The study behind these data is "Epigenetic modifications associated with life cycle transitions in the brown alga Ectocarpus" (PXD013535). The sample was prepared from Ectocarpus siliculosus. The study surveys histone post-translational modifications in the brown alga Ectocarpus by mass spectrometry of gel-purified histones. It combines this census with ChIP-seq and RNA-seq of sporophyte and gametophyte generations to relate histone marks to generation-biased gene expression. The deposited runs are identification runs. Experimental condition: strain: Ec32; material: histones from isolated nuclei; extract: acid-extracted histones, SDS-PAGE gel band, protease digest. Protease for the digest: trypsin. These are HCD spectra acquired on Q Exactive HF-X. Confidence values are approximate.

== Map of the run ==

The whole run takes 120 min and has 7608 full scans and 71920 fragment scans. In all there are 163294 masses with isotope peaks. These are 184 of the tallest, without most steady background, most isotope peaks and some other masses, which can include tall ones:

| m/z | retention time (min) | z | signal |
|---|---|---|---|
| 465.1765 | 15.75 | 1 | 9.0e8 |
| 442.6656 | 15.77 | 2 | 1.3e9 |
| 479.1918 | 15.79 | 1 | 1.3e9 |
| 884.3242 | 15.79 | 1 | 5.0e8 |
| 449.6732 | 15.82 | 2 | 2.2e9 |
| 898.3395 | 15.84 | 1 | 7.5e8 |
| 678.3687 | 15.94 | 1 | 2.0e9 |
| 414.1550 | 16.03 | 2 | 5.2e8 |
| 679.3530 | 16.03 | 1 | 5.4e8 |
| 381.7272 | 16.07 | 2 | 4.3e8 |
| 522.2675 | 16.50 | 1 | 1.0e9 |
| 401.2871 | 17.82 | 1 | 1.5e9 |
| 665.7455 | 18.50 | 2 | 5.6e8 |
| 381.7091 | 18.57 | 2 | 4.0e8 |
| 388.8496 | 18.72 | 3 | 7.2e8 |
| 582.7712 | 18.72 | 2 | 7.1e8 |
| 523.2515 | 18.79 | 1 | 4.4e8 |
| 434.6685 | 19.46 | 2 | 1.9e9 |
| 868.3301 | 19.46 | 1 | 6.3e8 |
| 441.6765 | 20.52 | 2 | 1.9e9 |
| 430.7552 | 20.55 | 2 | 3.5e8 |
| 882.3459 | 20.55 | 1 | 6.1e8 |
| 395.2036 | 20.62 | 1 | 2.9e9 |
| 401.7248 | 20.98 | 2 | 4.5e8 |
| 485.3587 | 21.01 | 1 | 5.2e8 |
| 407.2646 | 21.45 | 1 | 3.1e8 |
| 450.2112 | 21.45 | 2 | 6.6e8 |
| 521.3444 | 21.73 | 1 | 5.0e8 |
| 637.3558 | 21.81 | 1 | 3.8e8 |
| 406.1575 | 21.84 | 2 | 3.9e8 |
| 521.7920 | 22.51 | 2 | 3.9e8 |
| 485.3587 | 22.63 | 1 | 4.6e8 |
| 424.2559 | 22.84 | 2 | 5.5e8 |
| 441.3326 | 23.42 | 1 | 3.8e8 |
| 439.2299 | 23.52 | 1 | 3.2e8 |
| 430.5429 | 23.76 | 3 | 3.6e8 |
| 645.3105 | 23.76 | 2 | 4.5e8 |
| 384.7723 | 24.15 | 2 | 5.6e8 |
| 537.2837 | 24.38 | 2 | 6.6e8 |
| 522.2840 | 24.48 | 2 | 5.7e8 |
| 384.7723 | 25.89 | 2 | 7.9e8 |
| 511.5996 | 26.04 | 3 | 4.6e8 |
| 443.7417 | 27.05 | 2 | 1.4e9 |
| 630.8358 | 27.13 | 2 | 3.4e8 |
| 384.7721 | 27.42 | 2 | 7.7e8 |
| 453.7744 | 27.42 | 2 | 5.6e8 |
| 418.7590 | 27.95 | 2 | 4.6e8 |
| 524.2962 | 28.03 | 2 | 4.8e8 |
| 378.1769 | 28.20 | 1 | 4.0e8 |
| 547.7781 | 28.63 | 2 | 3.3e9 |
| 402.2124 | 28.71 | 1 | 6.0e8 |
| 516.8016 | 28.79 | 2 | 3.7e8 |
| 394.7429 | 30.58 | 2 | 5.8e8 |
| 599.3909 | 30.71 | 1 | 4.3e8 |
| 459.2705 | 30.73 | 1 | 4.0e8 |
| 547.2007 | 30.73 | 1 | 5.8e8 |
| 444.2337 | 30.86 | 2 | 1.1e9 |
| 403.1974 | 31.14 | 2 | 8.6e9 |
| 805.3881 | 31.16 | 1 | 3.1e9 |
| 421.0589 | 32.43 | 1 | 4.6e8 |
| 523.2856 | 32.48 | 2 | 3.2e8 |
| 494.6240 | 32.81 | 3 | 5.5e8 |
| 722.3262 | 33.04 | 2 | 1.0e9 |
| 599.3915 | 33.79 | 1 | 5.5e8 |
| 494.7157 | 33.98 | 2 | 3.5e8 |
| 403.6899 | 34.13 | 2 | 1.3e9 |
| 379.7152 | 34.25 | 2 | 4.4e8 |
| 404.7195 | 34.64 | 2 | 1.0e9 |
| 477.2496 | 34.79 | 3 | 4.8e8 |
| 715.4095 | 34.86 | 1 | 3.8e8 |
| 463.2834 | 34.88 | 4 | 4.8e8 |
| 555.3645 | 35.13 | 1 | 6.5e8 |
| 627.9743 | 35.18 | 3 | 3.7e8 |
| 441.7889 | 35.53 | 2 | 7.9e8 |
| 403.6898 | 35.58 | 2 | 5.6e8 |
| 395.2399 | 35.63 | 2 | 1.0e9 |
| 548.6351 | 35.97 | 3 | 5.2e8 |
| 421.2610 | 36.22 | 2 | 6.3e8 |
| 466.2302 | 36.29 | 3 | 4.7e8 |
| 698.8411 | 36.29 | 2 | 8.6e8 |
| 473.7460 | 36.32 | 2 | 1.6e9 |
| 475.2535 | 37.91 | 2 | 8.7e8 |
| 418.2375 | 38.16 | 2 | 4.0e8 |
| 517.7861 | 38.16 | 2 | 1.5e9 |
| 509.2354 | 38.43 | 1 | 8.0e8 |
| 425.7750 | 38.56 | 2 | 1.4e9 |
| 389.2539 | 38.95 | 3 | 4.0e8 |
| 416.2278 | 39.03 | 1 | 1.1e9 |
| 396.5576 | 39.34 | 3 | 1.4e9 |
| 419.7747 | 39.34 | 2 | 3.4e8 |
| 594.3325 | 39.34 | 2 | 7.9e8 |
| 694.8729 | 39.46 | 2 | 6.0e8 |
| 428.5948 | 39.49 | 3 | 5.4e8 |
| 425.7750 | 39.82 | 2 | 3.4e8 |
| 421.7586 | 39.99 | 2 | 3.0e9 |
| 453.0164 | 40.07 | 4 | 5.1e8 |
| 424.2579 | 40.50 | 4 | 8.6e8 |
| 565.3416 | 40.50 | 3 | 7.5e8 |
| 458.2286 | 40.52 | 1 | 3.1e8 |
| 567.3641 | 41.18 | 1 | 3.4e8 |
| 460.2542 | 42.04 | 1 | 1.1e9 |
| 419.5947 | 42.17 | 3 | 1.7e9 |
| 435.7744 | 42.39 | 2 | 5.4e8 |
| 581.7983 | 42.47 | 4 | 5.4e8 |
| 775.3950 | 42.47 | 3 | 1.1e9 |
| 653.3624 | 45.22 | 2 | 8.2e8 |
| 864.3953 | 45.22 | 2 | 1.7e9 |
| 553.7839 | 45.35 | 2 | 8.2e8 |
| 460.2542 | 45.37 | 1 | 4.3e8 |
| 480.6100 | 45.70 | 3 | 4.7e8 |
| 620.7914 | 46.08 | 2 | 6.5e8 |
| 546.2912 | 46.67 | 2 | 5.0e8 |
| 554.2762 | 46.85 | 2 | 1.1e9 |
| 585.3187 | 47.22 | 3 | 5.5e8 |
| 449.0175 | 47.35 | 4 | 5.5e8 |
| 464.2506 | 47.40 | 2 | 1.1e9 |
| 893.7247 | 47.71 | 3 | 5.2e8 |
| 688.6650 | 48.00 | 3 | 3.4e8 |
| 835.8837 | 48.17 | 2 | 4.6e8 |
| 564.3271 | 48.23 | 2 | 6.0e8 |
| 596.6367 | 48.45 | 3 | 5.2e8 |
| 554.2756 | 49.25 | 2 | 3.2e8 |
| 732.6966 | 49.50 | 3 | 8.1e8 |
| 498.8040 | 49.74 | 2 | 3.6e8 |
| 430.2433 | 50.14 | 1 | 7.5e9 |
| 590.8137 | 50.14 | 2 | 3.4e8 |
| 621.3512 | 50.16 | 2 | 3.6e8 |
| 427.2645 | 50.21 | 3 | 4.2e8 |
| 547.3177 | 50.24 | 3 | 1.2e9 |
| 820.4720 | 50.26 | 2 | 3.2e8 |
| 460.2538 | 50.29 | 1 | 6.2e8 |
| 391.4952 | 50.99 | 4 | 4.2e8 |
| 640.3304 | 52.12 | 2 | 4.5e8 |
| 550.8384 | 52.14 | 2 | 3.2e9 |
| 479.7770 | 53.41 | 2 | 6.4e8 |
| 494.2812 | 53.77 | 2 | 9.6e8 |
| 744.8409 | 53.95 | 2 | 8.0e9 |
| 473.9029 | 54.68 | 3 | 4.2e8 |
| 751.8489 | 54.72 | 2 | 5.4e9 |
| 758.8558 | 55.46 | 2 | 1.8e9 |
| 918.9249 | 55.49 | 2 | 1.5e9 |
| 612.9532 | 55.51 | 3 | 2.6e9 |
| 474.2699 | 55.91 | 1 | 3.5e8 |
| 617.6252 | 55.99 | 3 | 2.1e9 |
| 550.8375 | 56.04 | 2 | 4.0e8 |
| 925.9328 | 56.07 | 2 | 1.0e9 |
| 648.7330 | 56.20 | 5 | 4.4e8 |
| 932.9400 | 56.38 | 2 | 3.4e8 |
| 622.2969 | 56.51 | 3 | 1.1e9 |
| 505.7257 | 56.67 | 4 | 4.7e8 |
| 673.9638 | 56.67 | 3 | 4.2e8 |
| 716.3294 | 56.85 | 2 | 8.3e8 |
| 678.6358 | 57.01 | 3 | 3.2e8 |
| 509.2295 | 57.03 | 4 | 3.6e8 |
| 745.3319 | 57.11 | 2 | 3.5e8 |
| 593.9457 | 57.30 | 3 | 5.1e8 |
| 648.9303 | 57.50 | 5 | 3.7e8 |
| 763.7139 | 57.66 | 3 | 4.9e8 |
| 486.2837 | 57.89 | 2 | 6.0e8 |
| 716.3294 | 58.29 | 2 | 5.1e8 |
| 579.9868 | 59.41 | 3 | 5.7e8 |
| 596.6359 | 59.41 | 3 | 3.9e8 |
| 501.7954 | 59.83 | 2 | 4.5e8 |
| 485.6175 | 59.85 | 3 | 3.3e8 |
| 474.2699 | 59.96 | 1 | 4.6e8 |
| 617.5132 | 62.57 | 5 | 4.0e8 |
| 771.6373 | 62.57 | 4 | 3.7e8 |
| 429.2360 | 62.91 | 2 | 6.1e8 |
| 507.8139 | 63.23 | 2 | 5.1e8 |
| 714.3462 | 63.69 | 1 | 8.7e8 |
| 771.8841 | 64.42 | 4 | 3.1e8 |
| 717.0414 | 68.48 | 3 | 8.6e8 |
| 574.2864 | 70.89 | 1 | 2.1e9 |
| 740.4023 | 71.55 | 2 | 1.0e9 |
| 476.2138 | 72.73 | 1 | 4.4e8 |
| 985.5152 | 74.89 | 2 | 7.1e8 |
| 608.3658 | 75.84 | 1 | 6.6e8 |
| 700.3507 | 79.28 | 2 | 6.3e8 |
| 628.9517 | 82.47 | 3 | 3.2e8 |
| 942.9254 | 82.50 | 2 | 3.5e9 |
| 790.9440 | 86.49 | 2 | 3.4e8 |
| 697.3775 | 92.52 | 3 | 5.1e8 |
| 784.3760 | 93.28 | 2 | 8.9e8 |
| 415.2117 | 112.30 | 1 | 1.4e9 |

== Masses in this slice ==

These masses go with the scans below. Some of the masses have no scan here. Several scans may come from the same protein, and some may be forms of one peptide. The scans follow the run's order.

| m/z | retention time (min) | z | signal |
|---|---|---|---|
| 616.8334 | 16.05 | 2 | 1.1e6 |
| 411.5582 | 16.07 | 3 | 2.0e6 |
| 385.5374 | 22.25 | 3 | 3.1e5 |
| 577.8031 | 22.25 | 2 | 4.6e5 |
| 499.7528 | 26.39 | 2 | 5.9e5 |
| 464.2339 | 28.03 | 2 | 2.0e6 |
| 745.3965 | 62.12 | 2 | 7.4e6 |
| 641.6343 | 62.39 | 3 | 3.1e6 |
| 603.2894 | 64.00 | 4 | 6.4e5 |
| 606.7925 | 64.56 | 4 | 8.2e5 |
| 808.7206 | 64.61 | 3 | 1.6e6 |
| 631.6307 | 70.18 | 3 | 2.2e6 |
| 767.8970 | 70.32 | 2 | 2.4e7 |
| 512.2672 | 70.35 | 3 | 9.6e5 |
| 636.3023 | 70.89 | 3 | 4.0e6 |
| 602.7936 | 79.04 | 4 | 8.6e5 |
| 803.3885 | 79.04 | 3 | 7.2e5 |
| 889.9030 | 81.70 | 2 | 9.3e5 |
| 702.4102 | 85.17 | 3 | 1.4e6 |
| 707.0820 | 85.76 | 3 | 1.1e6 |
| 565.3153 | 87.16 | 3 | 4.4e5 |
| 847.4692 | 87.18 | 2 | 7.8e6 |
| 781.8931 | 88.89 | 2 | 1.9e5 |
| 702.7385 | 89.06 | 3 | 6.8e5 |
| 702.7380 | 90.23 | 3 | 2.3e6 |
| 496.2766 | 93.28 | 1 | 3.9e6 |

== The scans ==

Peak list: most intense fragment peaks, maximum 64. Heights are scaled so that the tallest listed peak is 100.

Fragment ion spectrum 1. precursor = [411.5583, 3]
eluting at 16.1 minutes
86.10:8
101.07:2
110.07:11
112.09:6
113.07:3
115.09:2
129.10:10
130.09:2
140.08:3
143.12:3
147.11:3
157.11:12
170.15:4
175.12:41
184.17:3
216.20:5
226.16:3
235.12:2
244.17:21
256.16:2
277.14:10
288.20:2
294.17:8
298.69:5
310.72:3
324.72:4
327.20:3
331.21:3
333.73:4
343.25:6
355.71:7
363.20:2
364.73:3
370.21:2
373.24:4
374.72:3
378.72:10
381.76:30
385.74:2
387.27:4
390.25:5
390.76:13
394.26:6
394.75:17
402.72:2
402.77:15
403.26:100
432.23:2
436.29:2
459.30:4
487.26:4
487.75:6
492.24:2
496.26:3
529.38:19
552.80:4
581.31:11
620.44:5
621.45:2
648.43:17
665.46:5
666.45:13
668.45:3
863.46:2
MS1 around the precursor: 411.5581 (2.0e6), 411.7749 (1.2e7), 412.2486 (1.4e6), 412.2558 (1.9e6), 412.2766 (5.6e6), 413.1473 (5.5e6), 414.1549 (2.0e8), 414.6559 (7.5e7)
Assignments: Imm-L/I at 86.10 | a2 at 101.07 | Imm-R-NH3 at 112.09 | y1-H2O at 157.11 | y1 at 175.12 | y3 at 363.20 | b4 at 370.21 | y6(2+) at 374.72 | y7(2+) at 432.23 | y8-H2O(2+) at 487.26 | y8-NH3(2+) at 487.75 | y4 at 492.24 | y8(2+) at 496.26 | y9(2+) at 552.80 | y10(2+) at 581.31 | y7 at 863.46
Possible peptides:
1) AGLQDKKETSR	0.99

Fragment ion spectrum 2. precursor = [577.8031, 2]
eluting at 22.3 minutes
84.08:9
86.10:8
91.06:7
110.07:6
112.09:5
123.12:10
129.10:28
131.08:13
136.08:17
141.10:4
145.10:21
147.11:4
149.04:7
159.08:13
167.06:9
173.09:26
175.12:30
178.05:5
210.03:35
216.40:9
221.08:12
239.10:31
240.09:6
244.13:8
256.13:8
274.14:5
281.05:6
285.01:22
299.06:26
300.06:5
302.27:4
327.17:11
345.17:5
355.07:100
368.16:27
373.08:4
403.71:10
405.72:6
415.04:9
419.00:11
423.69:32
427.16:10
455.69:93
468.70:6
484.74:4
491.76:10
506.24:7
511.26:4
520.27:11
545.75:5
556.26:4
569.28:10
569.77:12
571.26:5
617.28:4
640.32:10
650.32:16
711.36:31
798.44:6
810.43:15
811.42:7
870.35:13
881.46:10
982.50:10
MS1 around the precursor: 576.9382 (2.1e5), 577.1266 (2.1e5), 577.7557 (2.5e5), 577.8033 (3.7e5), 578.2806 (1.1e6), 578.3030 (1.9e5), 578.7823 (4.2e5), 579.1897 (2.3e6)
Assignments: Imm-R-NH3 at 112.09 | Imm-Y at 136.08 | a2 at 145.10 | b2 at 173.09 | y1 at 175.12 | internal ATA at 244.13 | b3-H2O at 256.13 | b3 at 274.14 | b4-H2O at 327.17 | b4 at 345.17 | y6(2+) at 405.72 | y8(2+) at 491.76 | precursor-NH3(2+) at 569.28 | y4 at 640.32 | y5 at 711.36 | y6 at 810.43 | y7 at 881.46 | y8 at 982.50
Possible peptides:
1) TATAVAYC[+57.0215]K[+14.0157]R	0.99

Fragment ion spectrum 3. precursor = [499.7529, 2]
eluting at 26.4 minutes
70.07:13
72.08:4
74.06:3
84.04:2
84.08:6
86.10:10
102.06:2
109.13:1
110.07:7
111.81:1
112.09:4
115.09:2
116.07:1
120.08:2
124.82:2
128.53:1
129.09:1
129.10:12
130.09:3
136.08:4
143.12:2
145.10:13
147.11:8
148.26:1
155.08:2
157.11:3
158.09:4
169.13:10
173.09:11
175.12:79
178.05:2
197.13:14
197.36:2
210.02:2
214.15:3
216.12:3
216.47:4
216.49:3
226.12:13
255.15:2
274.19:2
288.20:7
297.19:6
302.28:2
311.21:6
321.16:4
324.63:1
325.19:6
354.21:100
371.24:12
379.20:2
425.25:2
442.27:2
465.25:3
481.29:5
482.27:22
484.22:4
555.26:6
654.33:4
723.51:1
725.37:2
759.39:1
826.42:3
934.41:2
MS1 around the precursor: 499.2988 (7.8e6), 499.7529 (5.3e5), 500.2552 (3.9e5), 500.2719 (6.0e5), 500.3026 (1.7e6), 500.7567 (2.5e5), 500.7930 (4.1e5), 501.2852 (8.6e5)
Assignments: Imm-V at 72.08 | a1 at 74.06 | Imm-K-NH3 at 84.08 | y1-H2O at 129.10 | y1-NH3 at 130.09 | Imm-Y at 136.08 | a2 at 145.10 | y1 at 147.11 | b2-H2O at 155.08 | b2 at 173.09 | y2 at 321.16 | y3 at 484.22 | y4 at 555.26 | y5 at 654.33 | y6 at 725.37 | y7 at 826.42
Possible peptides:
1) TATAVAYC[+71.0371]K	0.40

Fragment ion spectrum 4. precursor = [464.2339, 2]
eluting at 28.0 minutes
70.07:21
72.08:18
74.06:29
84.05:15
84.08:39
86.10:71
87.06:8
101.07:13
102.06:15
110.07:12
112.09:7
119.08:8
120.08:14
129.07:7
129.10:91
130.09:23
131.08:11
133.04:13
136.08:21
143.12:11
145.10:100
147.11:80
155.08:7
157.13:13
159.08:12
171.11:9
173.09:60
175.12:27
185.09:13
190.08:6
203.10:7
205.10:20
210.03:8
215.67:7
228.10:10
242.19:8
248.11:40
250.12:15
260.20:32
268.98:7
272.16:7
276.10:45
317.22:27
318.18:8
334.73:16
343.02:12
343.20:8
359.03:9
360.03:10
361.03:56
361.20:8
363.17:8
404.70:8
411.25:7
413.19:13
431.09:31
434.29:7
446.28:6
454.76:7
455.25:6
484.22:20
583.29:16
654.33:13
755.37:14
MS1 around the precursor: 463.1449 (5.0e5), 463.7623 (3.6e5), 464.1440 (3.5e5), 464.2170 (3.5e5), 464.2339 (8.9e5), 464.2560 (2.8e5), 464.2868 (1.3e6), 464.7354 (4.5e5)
Relative to scan 2, the neutral mass is about 227.14 Da lighter. Recurring here: that scan's b2. Shifted by that mass: that scan's y4 to 413.19 (y3 here), y5 to 484.22 (y4 here), y6 to 583.29 (y5 here), y7 to 654.33 (y6 here), y8 to 755.37 (y7 here).
Assignments: Imm-V at 72.08 | a1 at 74.06 | Imm-K-NH3 at 84.08 | y1-H2O at 129.10 | y1-NH3 at 130.09 | Imm-Y at 136.08 | a2 at 145.10 | y1 at 147.11 | b2-H2O at 155.08 | b2 at 173.09 | y2 at 250.12 | internal ATAV at 343.20 | y8-H2O(2+) at 404.70 | y3 at 413.19 | y4 at 484.22 | y5 at 583.29 | y6 at 654.33 | y7 at 755.37
Possible peptides:
1) TATAVAYCK	0.99

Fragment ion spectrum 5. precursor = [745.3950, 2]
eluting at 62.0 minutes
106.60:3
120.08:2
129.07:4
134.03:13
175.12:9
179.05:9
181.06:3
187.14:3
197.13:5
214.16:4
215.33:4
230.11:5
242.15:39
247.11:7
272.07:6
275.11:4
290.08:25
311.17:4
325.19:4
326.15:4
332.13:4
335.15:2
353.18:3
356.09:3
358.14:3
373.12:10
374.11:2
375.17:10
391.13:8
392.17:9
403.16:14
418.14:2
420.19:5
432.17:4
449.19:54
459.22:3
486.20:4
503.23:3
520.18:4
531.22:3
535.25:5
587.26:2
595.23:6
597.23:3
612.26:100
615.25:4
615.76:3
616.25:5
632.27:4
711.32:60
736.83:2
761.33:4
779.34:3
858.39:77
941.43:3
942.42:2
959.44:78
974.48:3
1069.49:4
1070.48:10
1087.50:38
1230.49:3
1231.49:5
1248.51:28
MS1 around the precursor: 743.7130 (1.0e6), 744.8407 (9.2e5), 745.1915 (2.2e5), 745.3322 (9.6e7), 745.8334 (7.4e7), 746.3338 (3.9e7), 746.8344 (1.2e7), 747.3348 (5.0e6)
Assignments: no ion series assigned
Possible peptides: none found

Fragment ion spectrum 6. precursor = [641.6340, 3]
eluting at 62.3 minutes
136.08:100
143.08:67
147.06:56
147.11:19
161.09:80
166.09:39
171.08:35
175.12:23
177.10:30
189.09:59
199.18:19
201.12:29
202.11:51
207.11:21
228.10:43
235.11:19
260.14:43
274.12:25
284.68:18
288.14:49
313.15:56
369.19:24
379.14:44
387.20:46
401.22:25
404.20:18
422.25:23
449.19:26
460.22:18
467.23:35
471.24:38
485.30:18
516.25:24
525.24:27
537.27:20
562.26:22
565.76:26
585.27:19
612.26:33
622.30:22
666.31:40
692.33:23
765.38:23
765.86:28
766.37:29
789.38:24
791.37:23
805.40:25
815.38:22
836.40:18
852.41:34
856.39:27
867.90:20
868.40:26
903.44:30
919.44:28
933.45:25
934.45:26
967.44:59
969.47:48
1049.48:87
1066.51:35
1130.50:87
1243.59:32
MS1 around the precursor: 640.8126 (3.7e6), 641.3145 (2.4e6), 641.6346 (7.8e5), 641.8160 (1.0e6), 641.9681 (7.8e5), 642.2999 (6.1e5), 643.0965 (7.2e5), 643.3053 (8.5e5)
Assignments: Imm-Y at 136.08 | y1 at 147.11 | a2 at 161.09 | b2-H2O at 171.08 | b2 at 189.09 | b3-H2O at 228.10 | internal GFC[+71.0371] at 379.14 | internal C[+71.0371]LI at 401.22 | y3 at 422.25 | y4 at 537.27 | y9(2+) at 565.76 | y10(2+) at 622.30 | y5 at 666.31 | y6 at 765.38 | y12(2+) at 765.86 | y12(2+) iso1 at 766.37 | y7 at 852.41 | y14(2+) at 867.90 | y14(2+) iso1 at 868.40 | y8-CH4SO at 903.44 | y8 at 967.44 | y9-CH4SO at 1066.51 | y9 at 1130.50 | y10 at 1243.59
Possible peptides:
1) STGFC[+71.0371]LIYDSVEDM[+15.9949]KK	0.75

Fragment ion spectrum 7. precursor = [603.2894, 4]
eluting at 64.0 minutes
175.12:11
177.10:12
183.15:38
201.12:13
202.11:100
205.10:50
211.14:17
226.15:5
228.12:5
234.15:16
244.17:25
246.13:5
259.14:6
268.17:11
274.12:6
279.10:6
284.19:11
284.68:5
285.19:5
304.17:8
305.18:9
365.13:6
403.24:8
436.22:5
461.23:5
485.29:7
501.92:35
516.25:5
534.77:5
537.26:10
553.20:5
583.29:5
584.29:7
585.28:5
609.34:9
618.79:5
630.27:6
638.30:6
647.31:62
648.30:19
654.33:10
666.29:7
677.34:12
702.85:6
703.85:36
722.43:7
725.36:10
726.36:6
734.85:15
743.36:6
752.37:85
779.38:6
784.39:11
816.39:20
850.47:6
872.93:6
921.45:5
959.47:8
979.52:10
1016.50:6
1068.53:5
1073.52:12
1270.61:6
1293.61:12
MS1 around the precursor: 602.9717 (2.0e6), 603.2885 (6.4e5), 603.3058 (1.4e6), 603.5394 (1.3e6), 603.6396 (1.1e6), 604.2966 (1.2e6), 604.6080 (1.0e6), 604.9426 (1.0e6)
Assignments: y2-H2O at 226.15 | y2 at 244.17 | b5 at 553.20 | y9(2+) at 584.29 | a6 at 638.30 | b6 at 666.29 | y11(2+) at 677.34 | y12-CH4SO(2+) at 702.85 | y12(2+) at 734.85 | b7 at 779.38 | y13-CH4SO(2+) at 784.39 | y13(2+) at 816.39 | y14(2+) at 872.93
Possible peptides:
1) STGFC[+57.0215]LIYDSVEDM[+15.9949]KKFEPK	0.90
Likely co-fragmented peptide: FGVPLGYGGPHAAFMASK (3+), giving b2 at 205.10 | y2 at 234.15 | b3 at 304.17 | y3 at 305.18 | y4 at 436.22 | y5 at 583.29 | y6 at 654.33 | y7 at 725.36 | y9 at 959.47 | y10 at 1016.50 | y11 at 1073.52 | y13 at 1293.61

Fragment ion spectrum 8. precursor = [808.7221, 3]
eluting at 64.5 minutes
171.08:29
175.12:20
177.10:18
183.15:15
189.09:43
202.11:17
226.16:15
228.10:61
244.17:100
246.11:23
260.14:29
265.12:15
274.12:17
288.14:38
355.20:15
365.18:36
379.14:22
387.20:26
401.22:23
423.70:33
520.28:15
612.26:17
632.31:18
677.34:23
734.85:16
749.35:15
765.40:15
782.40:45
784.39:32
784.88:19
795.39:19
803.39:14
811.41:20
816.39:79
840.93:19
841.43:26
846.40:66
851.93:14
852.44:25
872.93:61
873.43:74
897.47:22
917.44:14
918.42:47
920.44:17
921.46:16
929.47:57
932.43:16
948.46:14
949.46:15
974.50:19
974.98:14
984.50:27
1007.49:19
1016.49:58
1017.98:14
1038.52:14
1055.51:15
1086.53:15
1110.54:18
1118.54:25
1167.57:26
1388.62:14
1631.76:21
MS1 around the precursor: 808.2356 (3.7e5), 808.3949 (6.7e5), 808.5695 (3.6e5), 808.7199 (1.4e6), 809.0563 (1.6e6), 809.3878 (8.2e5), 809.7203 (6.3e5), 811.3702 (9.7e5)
Against scan 7, this peptide measures about 14.02 Da heavier. The peaks in common include that scan's y2, y11(2+), y12(2+), y13(2+) and y14(2+).
Assignments: b2-H2O at 171.08 | b2 at 189.09 | y2-H2O at 226.16 | b3-H2O at 228.10 | y2 at 244.17 | b3 at 246.11 | y3-H2O at 355.20 | internal GFC[+71.0371] at 379.14 | internal C[+71.0371]LI at 401.22 | y4 at 520.28 | y11(2+) at 677.34 | y12(2+) at 734.85 | y13(2+) at 816.39 | y14-CH4SO(2+) at 840.93 | y14-CH4SO(2+) iso1 at 841.43 | y14(2+) at 872.93 | y14(2+) iso1 at 873.43 | y15-CH4SO(2+) at 897.47 | y15(2+) at 929.47 | y16-CH4SO(2+) at 984.50 | y16-H2O(2+) at 1007.49 | y16(2+) at 1016.49 | y8 at 1038.52 | y18(2+) at 1118.54 | y9 at 1167.57 | y13 at 1631.76
Possible peptides:
1) STGFC[+71.0371]LIYDSVEDM[+15.9949]KKFEPK	0.90

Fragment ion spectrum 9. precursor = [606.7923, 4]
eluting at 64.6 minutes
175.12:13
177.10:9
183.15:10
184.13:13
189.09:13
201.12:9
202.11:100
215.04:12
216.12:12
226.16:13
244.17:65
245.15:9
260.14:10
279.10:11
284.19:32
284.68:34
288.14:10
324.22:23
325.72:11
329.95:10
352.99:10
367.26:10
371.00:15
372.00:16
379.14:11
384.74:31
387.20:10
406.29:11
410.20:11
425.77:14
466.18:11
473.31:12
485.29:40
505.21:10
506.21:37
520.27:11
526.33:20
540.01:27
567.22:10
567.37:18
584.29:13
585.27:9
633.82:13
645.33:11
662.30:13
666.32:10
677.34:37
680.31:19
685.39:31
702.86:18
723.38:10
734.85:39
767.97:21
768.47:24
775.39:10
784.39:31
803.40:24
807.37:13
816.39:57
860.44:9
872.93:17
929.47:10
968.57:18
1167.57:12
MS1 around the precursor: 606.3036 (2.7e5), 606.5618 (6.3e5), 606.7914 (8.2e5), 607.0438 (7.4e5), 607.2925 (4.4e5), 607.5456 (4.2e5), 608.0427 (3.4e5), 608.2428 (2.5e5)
Same neutral mass as scan 8, in a different charge state and at about the same time. The peaks in common include that scan's y2, y4, y9, y11(2+), y12(2+), y13(2+), y14(2+) and y15(2+).
Assignments: b2 at 189.09 | y2-H2O at 226.16 | y2 at 244.17 | internal GFC[+71.0371] at 379.14 | y4 at 520.27 | b5 at 567.22 | y9(2+) at 584.29 | y10(2+) at 633.82 | b6-H2O at 662.30 | y11(2+) at 677.34 | b6 at 680.31 | y12-CH4SO(2+) at 702.86 | y12(2+) at 734.85 | b7-H2O at 775.39 | y13-CH4SO(2+) at 784.39 | y13-H2O(2+) at 807.37 | y13(2+) at 816.39 | y14(2+) at 872.93 | y15(2+) at 929.47 | y9 at 1167.57
Possible peptides:
1) STGFC[+71.0371]LIYDSVEDM[+15.9949]KKFEPK	0.70

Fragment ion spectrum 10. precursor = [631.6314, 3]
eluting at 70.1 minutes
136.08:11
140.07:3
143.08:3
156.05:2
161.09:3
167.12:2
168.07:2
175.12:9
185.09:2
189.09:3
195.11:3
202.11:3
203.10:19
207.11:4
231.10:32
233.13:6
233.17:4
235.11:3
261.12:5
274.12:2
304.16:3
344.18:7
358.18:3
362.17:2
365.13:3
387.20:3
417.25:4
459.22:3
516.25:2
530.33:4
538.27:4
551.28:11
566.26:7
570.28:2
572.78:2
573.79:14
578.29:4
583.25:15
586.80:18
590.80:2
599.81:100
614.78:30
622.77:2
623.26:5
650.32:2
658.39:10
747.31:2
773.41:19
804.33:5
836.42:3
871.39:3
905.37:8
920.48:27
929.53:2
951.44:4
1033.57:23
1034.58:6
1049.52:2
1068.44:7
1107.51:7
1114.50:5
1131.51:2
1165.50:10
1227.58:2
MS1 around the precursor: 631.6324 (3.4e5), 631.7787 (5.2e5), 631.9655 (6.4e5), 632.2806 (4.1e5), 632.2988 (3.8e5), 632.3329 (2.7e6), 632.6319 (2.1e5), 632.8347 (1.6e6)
Assignments: Imm-Y at 136.08 | a2 at 161.09 | b2 at 189.09 | y3-NH3(2+) at 195.11 | y5 at 650.32 | y7 at 836.42 | y8 at 951.44 | y9 at 1114.50 | y10 at 1227.58
Possible peptides:
1) STGFC[+57.0215]LIYDSVEDMKK	0.90

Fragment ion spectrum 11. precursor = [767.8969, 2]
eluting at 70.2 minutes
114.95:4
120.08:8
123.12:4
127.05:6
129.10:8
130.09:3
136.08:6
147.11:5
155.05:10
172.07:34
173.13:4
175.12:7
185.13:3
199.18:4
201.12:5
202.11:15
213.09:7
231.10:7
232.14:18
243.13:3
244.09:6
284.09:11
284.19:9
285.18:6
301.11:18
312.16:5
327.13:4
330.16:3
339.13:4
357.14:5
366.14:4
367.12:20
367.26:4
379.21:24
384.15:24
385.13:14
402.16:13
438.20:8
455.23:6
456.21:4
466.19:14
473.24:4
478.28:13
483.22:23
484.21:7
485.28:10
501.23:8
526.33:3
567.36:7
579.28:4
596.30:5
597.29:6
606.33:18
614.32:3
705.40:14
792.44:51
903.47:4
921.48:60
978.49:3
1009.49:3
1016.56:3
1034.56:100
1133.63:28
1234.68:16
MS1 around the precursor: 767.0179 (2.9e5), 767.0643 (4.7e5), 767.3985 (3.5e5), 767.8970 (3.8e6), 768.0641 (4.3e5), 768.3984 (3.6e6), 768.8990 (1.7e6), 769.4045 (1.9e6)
Assignments: Imm-F at 120.08 | b2-NH3 at 155.05 | b2 at 172.07 | internal TV-CO at 173.13 | y1 at 175.12 | internal TV at 201.12 | internal ET-H2O at 213.09 | internal ET at 231.10 | y2 at 232.14 | internal LE at 243.13 | internal NE at 244.09 | b3-NH3 at 284.09 | b3 at 301.11 | internal ETV-H2O at 312.16 | internal ETV at 330.16 | y3 at 379.21 | b4-H2O at 384.15 | b4-NH3 at 385.13 | b4 at 402.16 | a5 at 473.24 | y4 at 478.28 | b5-H2O at 483.22 | b5 at 501.23 | b6-H2O at 596.30 | b6-NH3 at 597.29 | y5 at 606.33 | b6 at 614.32 | y6 at 705.40 | y7 at 792.44 | y8-H2O at 903.47 | y8 at 921.48 | y9-H2O at 1016.56 | y9 at 1034.56 | y10 at 1133.63 | y11 at 1234.68
Possible peptides:
1) GNETVLESVQVFGR	0.99

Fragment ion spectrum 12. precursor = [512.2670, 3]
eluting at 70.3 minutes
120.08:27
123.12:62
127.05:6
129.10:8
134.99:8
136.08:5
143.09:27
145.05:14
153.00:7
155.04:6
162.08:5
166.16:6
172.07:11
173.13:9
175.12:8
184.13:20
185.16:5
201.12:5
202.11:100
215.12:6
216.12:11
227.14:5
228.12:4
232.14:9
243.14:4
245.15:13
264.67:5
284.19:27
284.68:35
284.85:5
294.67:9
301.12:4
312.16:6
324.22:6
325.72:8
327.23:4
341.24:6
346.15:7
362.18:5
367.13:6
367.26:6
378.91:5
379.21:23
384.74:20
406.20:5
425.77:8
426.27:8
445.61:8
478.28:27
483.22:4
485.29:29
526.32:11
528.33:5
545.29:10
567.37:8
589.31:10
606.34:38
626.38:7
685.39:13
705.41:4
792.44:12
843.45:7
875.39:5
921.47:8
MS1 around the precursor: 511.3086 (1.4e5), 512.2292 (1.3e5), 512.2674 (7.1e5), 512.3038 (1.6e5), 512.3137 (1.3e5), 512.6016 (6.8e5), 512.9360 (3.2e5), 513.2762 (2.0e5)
Same neutral mass as scan 11, in a different charge state and at about the same time. Recurring here: scan 11's y1, y2, y3, y4, y5, y6, y7 and y8.
Assignments: Imm-F at 120.08 | b2-NH3 at 155.04 | b2 at 172.07 | y1 at 175.12 | y2-NH3 at 215.12 | y2 at 232.14 | b3 at 301.12 | y3-NH3 at 362.18 | y3 at 379.21 | y4 at 478.28 | b5-H2O at 483.22 | y5-NH3 at 589.31 | y5 at 606.34 | y6 at 705.41 | y7 at 792.44 | y8 at 921.47
Possible peptides:
1) GNETVLESVQVFGR	0.99

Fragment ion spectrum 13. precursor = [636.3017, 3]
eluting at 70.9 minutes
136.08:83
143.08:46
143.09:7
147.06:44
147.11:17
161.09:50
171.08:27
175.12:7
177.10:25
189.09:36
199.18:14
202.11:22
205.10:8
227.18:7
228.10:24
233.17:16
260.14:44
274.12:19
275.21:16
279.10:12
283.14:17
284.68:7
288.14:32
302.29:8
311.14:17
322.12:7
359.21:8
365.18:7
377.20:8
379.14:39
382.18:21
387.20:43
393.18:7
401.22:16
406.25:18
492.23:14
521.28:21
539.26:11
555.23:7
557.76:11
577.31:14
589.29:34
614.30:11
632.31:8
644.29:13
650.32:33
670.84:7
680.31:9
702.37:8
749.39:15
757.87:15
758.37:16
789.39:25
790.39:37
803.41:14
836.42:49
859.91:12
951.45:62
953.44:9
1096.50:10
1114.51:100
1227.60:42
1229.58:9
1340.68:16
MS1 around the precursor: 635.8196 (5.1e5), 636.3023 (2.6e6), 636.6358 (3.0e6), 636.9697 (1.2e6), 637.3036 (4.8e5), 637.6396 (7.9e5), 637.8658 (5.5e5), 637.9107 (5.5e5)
Compared with scan 10, the neutral mass is about 14.01 Da heavier. Shared peaks include scan 10's b2, y5, y7, y8, y9 and y10.
Assignments: Imm-Y at 136.08 | y1 at 147.11 | a2 at 161.09 | b2-H2O at 171.08 | internal GF-CO at 177.10 | b2 at 189.09 | internal LI-CO at 199.18 | internal GF at 205.10 | internal LI at 227.18 | b3-H2O at 228.10 | internal MK at 260.14 | y2 at 275.21 | internal YD at 279.10 | internal C[+71.0371]L at 288.14 | internal FC[+71.0371] at 322.12 | a4 at 365.18 | internal GFC[+71.0371] at 379.14 | b4 at 393.18 | internal C[+71.0371]LI at 401.22 | y3 at 406.25 | internal GFC[+71.0371]L at 492.23 | y4 at 521.28 | y9(2+) at 557.76 | y10(2+) at 614.30 | y5-H2O at 632.31 | y5 at 650.32 | y11(2+) at 670.84 | b6 at 680.31 | y6 at 749.39 | y12(2+) at 757.87 | y12(2+) iso1 at 758.37 | y7 at 836.42 | y14(2+) at 859.91 | y8 at 951.45 | y9-H2O at 1096.50 | y9 at 1114.51 | y10 at 1227.60 | y11 at 1340.68
Possible peptides:
1) STGFC[+71.0371]LIYDSVEDMKK	0.90

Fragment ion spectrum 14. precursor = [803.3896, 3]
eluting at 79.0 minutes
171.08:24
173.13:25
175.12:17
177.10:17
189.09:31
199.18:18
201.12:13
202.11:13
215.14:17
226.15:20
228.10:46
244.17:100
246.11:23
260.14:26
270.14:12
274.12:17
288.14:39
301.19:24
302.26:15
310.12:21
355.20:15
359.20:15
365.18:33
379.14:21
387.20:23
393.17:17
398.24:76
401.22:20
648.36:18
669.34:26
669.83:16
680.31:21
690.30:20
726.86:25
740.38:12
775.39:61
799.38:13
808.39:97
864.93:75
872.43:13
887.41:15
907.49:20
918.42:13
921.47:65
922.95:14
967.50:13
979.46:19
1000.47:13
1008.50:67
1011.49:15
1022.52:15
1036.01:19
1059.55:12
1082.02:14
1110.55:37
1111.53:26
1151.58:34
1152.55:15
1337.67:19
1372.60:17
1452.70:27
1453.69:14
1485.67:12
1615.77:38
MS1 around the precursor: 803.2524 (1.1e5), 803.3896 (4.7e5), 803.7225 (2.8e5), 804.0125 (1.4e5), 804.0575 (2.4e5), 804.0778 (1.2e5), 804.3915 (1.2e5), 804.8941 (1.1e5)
Relative to scan 8, the neutral mass is about 16.00 Da lighter. Shared peaks include scan 8's b2, b3 and y2. Shifted by that mass, divided by the ion's charge: that scan's y8 to 1022.52, y9 to 1151.58, y11(2+) to 669.34, y12(2+) to 726.86, y13 to 1615.77.
Assignments: b2-H2O at 171.08 | b2 at 189.09 | y2-H2O at 226.15 | b3-H2O at 228.10 | y2 at 244.17 | b3 at 246.11 | internal MK at 260.14 | internal C[+71.0371]L at 288.14 | y3-H2O at 355.20 | a4 at 365.18 | internal GFC[+71.0371] at 379.14 | b4 at 393.17 | internal C[+71.0371]LI at 401.22 | y11(2+) at 669.34 | b6 at 680.31 | y12(2+) at 726.86 | b7-H2O at 775.39 | y13-H2O(2+) at 799.38 | y13(2+) at 808.39 | y14(2+) at 864.93 | y15(2+) at 921.47 | y16(2+) at 1008.50 | y8 at 1022.52 | y17(2+) at 1082.02 | y18(2+) at 1110.55 | y9 at 1151.58 | y19-NH3(2+) at 1152.55 | y11 at 1337.67 | y12 at 1452.70 | y13 at 1615.77
Possible peptides:
1) STGFC[+71.0371]LIYDSVEDMKKFEPK	0.90

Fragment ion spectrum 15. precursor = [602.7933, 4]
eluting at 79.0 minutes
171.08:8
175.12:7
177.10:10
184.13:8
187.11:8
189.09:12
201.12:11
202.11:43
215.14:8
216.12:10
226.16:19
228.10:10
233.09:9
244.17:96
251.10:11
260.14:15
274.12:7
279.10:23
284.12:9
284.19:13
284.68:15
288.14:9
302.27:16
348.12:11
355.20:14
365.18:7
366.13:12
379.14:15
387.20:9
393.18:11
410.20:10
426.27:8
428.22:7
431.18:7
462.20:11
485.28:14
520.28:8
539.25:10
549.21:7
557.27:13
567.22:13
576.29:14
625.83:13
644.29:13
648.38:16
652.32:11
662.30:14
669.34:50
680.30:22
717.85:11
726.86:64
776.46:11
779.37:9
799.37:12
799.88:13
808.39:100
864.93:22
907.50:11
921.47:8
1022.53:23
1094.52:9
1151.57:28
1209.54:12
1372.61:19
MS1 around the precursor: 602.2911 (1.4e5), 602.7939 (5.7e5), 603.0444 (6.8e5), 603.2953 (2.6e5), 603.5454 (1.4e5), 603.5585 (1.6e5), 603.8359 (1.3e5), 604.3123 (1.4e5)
Same neutral mass as scan 14, at another charge and at about the same time. Recurring here: scan 14's y2, y8, y9, y11(2+), y12(2+), y13(2+), y14(2+) and y15(2+).
Assignments: b2-H2O at 171.08 | y3(2+) at 187.11 | b2 at 189.09 | y2-H2O at 226.16 | b3-H2O at 228.10 | y2 at 244.17 | internal YD-CO at 251.10 | internal MK at 260.14 | internal YD at 279.10 | internal YDS-H2O at 348.12 | y3-H2O at 355.20 | a4 at 365.18 | internal YDS at 366.13 | internal GFC[+71.0371] at 379.14 | b4 at 393.18 | internal DSVE at 431.18 | y4 at 520.28 | y13(3+) at 539.25 | b5-H2O at 549.21 | b5 at 567.22 | y9(2+) at 576.29 | y10(2+) at 625.83 | y5 at 648.38 | a6 at 652.32 | b6-H2O at 662.30 | y11(2+) at 669.34 | b6 at 680.30 | y12-H2O(2+) at 717.85 | y12(2+) at 726.86 | y6 at 776.46 | y13-H2O(2+) at 799.37 | y13-NH3(2+) at 799.88 | y13(2+) at 808.39 | y14(2+) at 864.93 | y7 at 907.50 | y15(2+) at 921.47 | y8 at 1022.53 | y9 at 1151.57
Possible peptides:
1) STGFC[+71.0371]LIYDSVEDMKKFEPK	0.90

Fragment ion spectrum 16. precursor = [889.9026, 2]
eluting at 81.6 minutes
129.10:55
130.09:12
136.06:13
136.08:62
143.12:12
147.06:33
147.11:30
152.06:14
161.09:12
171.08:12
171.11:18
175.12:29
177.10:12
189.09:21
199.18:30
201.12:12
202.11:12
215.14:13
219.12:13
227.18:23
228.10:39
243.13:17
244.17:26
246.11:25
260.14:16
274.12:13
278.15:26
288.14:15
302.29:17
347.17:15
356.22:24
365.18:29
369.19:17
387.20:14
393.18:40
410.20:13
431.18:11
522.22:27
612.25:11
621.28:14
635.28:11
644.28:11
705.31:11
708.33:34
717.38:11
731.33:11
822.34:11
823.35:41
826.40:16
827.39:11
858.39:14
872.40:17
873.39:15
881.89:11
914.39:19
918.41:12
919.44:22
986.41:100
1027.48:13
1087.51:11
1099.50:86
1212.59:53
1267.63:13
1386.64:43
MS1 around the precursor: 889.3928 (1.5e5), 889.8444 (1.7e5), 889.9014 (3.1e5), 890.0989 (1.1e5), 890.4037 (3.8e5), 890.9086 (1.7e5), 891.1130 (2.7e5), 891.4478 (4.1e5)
Against scan 13, the neutral mass is about 128.09 Da lighter. Shared peaks include that scan's b2, b4 and y1. Moved by the same mass: that scan's y3 to 278.15 (y2 here), y5 to 522.22 (y4 here), y6 to 621.28 (y5 here), y7 to 708.33 (y6 here), y8 to 823.35 (y7 here).
Assignments: y1-H2O at 129.10 | y1-NH3 at 130.09 | Imm-Y at 136.08 | y1 at 147.11 | a2 at 161.09 | b2-H2O at 171.08 | b2 at 189.09 | internal LI-CO at 199.18 | internal LI at 227.18 | b3-H2O at 228.10 | b3 at 246.11 | y2-H2O at 260.14 | y2 at 278.15 | internal C[+71.0371]L at 288.14 | a4 at 365.18 | b4 at 393.18 | internal DSVE at 431.18 | y4 at 522.22 | y5 at 621.28 | y6 at 708.33 | y7 at 823.35 | y8 at 986.41 | y9 at 1099.50 | y10 at 1212.59 | b12 at 1386.64
Possible peptides:
1) STGFC[+71.0371]LIYDSVEDMK	0.75

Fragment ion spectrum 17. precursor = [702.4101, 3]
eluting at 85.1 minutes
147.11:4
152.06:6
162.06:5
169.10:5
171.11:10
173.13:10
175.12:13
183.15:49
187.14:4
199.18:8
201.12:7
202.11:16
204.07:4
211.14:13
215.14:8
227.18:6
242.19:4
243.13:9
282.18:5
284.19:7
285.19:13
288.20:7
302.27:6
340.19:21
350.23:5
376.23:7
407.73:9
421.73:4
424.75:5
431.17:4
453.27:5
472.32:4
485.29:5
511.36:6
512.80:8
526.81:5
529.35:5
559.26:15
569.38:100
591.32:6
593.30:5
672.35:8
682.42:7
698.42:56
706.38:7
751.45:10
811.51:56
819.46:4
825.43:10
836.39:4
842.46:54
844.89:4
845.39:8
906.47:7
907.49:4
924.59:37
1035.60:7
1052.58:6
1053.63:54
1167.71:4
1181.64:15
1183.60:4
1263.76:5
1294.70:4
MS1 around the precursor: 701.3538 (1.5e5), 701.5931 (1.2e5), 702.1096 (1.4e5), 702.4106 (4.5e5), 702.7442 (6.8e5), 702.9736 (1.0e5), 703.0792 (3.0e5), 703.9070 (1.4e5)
Assignments: internal PA at 169.10 | b2 at 171.11 | y1 at 175.12 | internal PI-CO at 183.15 | internal LI-CO at 199.18 | internal PI at 211.14 | internal IE-CO at 215.14 | internal LI at 227.18 | internal IK at 242.19 | internal IE at 243.13 | internal PAI at 282.18 | y5(2+) at 285.19 | y2 at 288.20 | internal PIE at 340.19 | b8(2+) at 421.73 | internal VNGC[+57.0215] at 431.17 | internal PIEL at 453.27 | y4 at 472.32 | b5 at 511.36 | y5 at 569.38 | b11(2+) at 591.32 | b7 at 682.42 | y6 at 698.42 | y7 at 811.51 | b8-NH3 at 825.43 | b8 at 842.46 | y8 at 924.59 | b10 at 1052.58 | y9 at 1053.63 | b11 at 1181.64 | y11 at 1263.76
Possible peptides:
1) GLIKVNGC[+57.0215]PIELLEPAILR	0.99

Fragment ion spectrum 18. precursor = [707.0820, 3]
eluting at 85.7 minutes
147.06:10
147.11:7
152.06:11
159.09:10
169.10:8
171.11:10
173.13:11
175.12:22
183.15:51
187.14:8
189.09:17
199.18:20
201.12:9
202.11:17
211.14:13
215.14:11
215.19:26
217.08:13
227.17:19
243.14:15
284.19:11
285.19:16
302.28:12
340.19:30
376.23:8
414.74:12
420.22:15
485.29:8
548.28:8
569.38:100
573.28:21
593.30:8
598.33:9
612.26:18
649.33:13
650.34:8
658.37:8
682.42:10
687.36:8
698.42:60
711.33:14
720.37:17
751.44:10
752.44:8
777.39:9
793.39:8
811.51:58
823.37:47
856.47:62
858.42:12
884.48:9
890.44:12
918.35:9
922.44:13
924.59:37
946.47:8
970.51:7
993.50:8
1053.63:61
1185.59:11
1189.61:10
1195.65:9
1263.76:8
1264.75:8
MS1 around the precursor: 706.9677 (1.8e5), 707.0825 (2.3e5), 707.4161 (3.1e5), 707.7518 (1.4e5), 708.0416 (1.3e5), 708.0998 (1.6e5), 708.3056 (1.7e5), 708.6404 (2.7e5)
Compared with scan 17, the neutral mass is about 14.02 Da heavier. Recurring here: that scan's y1, y5, y5(2+), y6, y7, y8, y9 and y11. Shifted by that mass, divided by the ion's charge: that scan's b8 to 856.47, b11 to 1195.65, b11(2+) to 598.33.
Assignments: internal PA at 169.10 | b2 at 171.11 | y1 at 175.12 | internal PI-CO at 183.15 | internal LI-CO at 199.18 | internal PI at 211.14 | internal IE-CO at 215.14 | internal LI at 227.17 | internal IE at 243.14 | b3 at 284.19 | y5(2+) at 285.19 | internal PIE at 340.19 | b8-NH3(2+) at 420.22 | y5 at 569.38 | b11(2+) at 598.33 | y6 at 698.42 | y7 at 811.51 | b8 at 856.47 | y8 at 924.59 | y9 at 1053.63 | b11 at 1195.65 | y11 at 1263.76
Possible peptides:
1) GLIK[+14.0157]VNGC[+57.0215]PIELLEPAILR	0.99

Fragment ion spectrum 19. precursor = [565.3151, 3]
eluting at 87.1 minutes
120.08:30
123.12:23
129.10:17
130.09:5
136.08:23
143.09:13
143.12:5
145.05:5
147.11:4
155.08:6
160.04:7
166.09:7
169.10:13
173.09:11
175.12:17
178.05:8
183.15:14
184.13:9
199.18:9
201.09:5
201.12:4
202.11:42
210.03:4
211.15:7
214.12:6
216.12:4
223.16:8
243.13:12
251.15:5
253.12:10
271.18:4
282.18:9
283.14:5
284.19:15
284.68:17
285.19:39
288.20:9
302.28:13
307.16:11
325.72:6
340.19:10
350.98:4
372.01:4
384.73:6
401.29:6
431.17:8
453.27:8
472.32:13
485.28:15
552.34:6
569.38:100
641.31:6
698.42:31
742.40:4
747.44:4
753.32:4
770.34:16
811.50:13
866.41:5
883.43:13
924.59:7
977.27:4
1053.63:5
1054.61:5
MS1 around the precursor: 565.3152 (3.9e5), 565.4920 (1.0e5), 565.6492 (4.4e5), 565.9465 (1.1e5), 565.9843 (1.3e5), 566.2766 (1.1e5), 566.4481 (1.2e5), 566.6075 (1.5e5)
Against scan 17, the neutral mass is about 411.28 Da lighter. Recurring here: scan 17's y2, y4, y5, y5(2+), y6, y7, y8 and y9. Moved by the same mass: scan 17's b8 to 431.17 (b4 here), b10 to 641.31 (b6 here), b11 to 770.34 (b7 here).
Assignments: internal PA at 169.10 | y1 at 175.12 | internal PI-CO at 183.15 | internal PI at 211.15 | b2 at 214.12 | internal IE at 243.13 | y2-NH3 at 271.18 | internal PAI at 282.18 | y5(2+) at 285.19 | y2 at 288.20 | internal PIE at 340.19 | y3 at 401.29 | b4 at 431.17 | internal PIEL at 453.27 | y4 at 472.32 | y5-NH3 at 552.34 | y5 at 569.38 | b6 at 641.31 | y6 at 698.42 | b7-NH3 at 753.32 | b7 at 770.34 | y7 at 811.50 | b8-NH3 at 866.41 | b8 at 883.43 | y8 at 924.59 | y9 at 1053.63
Possible peptides:
1) VNGC[+57.0215]PIELLEPAILR	0.99

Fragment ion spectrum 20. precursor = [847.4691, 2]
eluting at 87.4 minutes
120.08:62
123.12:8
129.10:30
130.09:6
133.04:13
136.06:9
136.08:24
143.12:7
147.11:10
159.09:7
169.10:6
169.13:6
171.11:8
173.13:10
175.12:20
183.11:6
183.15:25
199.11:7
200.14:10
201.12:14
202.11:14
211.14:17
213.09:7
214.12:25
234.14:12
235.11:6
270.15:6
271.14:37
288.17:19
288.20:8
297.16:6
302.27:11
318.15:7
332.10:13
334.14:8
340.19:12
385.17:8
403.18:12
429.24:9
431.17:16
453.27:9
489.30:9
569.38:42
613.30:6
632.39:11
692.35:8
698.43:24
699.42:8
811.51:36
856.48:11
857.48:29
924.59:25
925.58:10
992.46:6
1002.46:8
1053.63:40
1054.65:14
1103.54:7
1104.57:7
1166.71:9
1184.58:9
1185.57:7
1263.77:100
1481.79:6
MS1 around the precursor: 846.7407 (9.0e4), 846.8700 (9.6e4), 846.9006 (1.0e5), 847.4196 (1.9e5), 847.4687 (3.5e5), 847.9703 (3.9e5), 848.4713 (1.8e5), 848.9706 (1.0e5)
The same neutral mass as scan 19, at another charge and at about the same time. Recurring here: that scan's b4, y1, y2, y5, y6, y7, y8 and y9.
Assignments: Imm-C(cam) at 133.04 | internal PA at 169.10 | y1 at 175.12 | internal PI-CO at 183.15 | internal PI at 211.14 | b2 at 214.12 | b3 at 271.14 | y2 at 288.20 | internal NGC[+57.0215] at 332.10 | internal PIE at 340.19 | a4 at 403.18 | b4 at 431.17 | internal PIEL at 453.27 | y5 at 569.38 | y11(2+) at 632.39 | y6 at 698.43 | y7 at 811.51 | y8 at 924.59 | y9 at 1053.63 | y10 at 1166.71 | y11 at 1263.77
Possible peptides:
1) VNGC[+57.0215]PIELLEPAILR	0.99

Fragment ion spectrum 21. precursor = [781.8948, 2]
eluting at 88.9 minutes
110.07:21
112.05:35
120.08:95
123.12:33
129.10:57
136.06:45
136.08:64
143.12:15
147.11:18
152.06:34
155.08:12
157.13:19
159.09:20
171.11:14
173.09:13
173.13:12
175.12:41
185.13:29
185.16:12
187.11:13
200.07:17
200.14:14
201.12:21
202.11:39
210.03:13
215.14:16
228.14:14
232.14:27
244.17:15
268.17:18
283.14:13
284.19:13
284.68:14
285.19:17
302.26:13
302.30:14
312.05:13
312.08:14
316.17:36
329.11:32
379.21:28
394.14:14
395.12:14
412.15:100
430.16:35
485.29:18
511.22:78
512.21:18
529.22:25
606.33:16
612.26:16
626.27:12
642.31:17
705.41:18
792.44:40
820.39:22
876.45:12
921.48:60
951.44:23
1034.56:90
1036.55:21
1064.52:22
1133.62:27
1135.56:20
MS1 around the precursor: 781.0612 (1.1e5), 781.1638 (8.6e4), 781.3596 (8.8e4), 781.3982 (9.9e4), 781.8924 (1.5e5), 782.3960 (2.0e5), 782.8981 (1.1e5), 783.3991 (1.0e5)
Compared with scan 11, this peptide measures about 28.00 Da heavier. Recurring here: scan 11's y2, y3, y5, y6, y7, y8, y9 and y10. Shifted by that mass: scan 11's b2 to 200.07, b3 to 329.11, b4 to 430.16, b5 to 529.22, b6 to 642.31.
Assignments: Imm-F at 120.08 | internal TV-CO at 173.13 | y1 at 175.12 | internal SV at 187.11 | b2 at 200.07 | internal VQ-CO at 200.14 | internal TV at 201.12 | internal VQ at 228.14 | y2 at 232.14 | b3-NH3 at 312.08 | b3 at 329.11 | y3 at 379.21 | b4-H2O at 412.15 | b4 at 430.16 | b5-H2O at 511.22 | b5 at 529.22 | y5 at 606.33 | b6 at 642.31 | y6 at 705.41 | y7 at 792.44 | y8 at 921.48 | y9 at 1034.56 | y10 at 1133.62
Possible peptides:
1) [+27.9949]-GNETVLESVQVFGR	0.90

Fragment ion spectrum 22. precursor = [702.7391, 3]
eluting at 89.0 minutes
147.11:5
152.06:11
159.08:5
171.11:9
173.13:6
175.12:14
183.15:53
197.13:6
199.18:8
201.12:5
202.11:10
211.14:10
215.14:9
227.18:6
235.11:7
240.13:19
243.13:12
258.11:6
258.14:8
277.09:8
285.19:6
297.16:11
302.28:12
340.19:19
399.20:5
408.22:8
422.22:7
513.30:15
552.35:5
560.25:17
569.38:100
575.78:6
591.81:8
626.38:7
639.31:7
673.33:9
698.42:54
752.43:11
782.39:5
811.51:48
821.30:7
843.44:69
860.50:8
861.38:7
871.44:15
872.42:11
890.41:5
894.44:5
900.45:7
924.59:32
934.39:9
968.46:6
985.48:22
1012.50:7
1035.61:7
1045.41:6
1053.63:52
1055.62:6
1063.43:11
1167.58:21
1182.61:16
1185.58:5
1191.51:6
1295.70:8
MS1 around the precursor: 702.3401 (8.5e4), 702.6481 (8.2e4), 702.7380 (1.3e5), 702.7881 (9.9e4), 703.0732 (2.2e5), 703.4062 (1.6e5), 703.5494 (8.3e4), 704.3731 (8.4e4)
Against scan 17, the neutral mass is about 0.99 Da heavier. Recurring here: scan 17's b2, y1, y5, y5(2+), y6, y7, y8 and y9. Shifted by that mass, divided by the ion's charge: scan 17's b8 to 843.44, b8(2+) to 422.22, b11 to 1182.61, b11(2+) to 591.81.
Assignments: b2 at 171.11 | y1 at 175.12 | internal PI-CO at 183.15 | internal LI-CO at 199.18 | internal PI at 211.14 | internal IE-CO at 215.14 | internal LI at 227.18 | internal IE at 243.13 | y5(2+) at 285.19 | internal PIE at 340.19 | b8(2+) at 422.22 | y5-NH3 at 552.35 | y5 at 569.38 | b11(2+) at 591.81 | b6 at 626.38 | y6 at 698.42 | y7 at 811.51 | b8 at 843.44 | y8 at 924.59 | y9-H2O at 1035.61 | y9 at 1053.63 | b11 at 1182.61 | b12 at 1295.70
Possible peptides:
1) GLIKVN[+0.9840]GC[+57.0215]PIELLEPAILR	0.95

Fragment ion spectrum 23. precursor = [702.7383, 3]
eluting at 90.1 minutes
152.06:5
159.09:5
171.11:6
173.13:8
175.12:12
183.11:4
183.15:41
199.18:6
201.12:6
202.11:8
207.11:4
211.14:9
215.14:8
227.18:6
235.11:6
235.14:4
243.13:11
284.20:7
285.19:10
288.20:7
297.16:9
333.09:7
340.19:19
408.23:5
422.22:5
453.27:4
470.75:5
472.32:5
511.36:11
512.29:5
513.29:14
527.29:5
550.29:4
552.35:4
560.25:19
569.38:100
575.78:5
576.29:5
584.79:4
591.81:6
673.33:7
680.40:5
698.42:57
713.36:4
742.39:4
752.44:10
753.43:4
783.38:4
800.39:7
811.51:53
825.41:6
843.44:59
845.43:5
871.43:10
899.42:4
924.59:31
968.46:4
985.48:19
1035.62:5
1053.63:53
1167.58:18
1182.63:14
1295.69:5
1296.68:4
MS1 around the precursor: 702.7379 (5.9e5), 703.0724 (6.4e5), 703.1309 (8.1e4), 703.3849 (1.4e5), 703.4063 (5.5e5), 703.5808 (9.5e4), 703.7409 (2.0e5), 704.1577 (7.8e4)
Same precursor as scan 22. The peaks in common include that scan's b12, y1, y5, y5(2+), y6, y7, y8 and y9.
Assignments: b2 at 171.11 | y1 at 175.12 | internal PI-CO at 183.15 | internal LI-CO at 199.18 | internal PI at 211.14 | internal IE-CO at 215.14 | internal LI at 227.18 | internal IE at 243.13 | b3 at 284.20 | y5(2+) at 285.19 | y2 at 288.20 | internal N[+0.9840]GC[+57.0215] at 333.09 | internal PIE at 340.19 | b8(2+) at 422.22 | internal PIEL at 453.27 | b9(2+) at 470.75 | y4 at 472.32 | b5 at 511.36 | b10(2+) at 527.29 | y5-NH3 at 552.35 | y5 at 569.38 | b11(2+) at 591.81 | y6-H2O at 680.40 | y6 at 698.42 | y7 at 811.51 | b8 at 843.44 | y8 at 924.59 | y9-H2O at 1035.62 | y9 at 1053.63 | b11 at 1182.63 | b12 at 1295.69
Possible peptides:
1) GLIKVN[+0.9840]GC[+57.0215]PIELLEPAILR	0.98

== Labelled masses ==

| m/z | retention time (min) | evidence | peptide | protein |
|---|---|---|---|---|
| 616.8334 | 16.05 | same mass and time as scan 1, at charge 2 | AGLQDKKETSR | 40S ribosomal protein S24 (D7FQ68) |
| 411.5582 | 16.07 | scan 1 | AGLQDKKETSR | 40S ribosomal protein S24 (D7FQ68) |
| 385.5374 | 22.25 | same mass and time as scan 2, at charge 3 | TATAVAYC[+57.0215]K[+14.0157]R | 40S ribosomal protein S16 (D7FPA4) |
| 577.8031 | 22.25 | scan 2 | TATAVAYC[+57.0215]K[+14.0157]R | 40S ribosomal protein S16 (D7FPA4) |
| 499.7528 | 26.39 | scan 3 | TATAVAYC[+71.0371]K (only a guess) | 40S ribosomal protein S16 (D7FPA4), if the peptide is right |
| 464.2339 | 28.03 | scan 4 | TATAVAYCK | 40S ribosomal protein S16 (D7FPA4) |
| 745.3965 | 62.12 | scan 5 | unknown | - |
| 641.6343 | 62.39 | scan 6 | STGFC[+71.0371]LIYDSVEDM[+15.9949]KK (uncertain) | 40S ribosomal protein S24 (D7FQ68), if the peptide is right |
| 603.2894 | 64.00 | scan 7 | STGFC[+57.0215]LIYDSVEDM[+15.9949]KKFEPK | 40S ribosomal protein S24 (D7FQ68) |
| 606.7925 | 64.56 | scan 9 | STGFC[+71.0371]LIYDSVEDM[+15.9949]KKFEPK (uncertain) | 40S ribosomal protein S24 (D7FQ68), if the peptide is right |
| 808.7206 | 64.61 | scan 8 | STGFC[+71.0371]LIYDSVEDM[+15.9949]KKFEPK | 40S ribosomal protein S24 (D7FQ68) |
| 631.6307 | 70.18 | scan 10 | STGFC[+57.0215]LIYDSVEDMKK | 40S ribosomal protein S24 (D7FQ68) |
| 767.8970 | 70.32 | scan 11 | GNETVLESVQVFGR | 40S ribosomal protein S16 (D7FPA4) |
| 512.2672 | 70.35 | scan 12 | GNETVLESVQVFGR | 40S ribosomal protein S16 (D7FPA4) |
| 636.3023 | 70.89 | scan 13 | STGFC[+71.0371]LIYDSVEDMKK | 40S ribosomal protein S24 (D7FQ68) |
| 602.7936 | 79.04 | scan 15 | STGFC[+71.0371]LIYDSVEDMKKFEPK | 40S ribosomal protein S24 (D7FQ68) |
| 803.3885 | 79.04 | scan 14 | STGFC[+71.0371]LIYDSVEDMKKFEPK | 40S ribosomal protein S24 (D7FQ68) |
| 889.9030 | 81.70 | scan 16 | STGFC[+71.0371]LIYDSVEDMK (uncertain) | 40S ribosomal protein S24 (D7FQ68), if the peptide is right |
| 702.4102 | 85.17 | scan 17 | GLIKVNGC[+57.0215]PIELLEPAILR | 40S ribosomal protein S16 (D7FPA4) |
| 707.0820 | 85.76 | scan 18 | GLIK[+14.0157]VNGC[+57.0215]PIELLEPAILR | 40S ribosomal protein S16 (D7FPA4) |
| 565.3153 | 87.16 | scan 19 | VNGC[+57.0215]PIELLEPAILR | 40S ribosomal protein S16 (D7FPA4) |
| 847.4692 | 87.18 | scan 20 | VNGC[+57.0215]PIELLEPAILR | 40S ribosomal protein S16 (D7FPA4) |
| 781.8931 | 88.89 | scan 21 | [+27.9949]-GNETVLESVQVFGR | 40S ribosomal protein S16 (D7FPA4) |
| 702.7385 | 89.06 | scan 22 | GLIKVN[+0.9840]GC[+57.0215]PIELLEPAILR | 40S ribosomal protein S16 (D7FPA4) |
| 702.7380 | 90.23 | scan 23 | GLIKVN[+0.9840]GC[+57.0215]PIELLEPAILR | 40S ribosomal protein S16 (D7FPA4) |
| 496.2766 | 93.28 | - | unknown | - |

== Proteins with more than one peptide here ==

- Scans 1, 7, 8, 10, 13, 14 and 15: 3 peptides of 40S ribosomal protein S24 (Esi_0002_0192, D7FQ68). These scans cover residues 70-89 and 95-105 of its 135 residues. Scans 6, 9 and 16 may belong here too.
- Scans 2, 4, 11, 12, 17, 18, 19, 20, 21, 22 and 23: 5 peptides of 40S ribosomal protein S16 (Esi_0188_0002, D7FPA4). These scans cover residues 2-15, 18-27 and 30-48 of its 146 residues. Scan 3 may belong here too.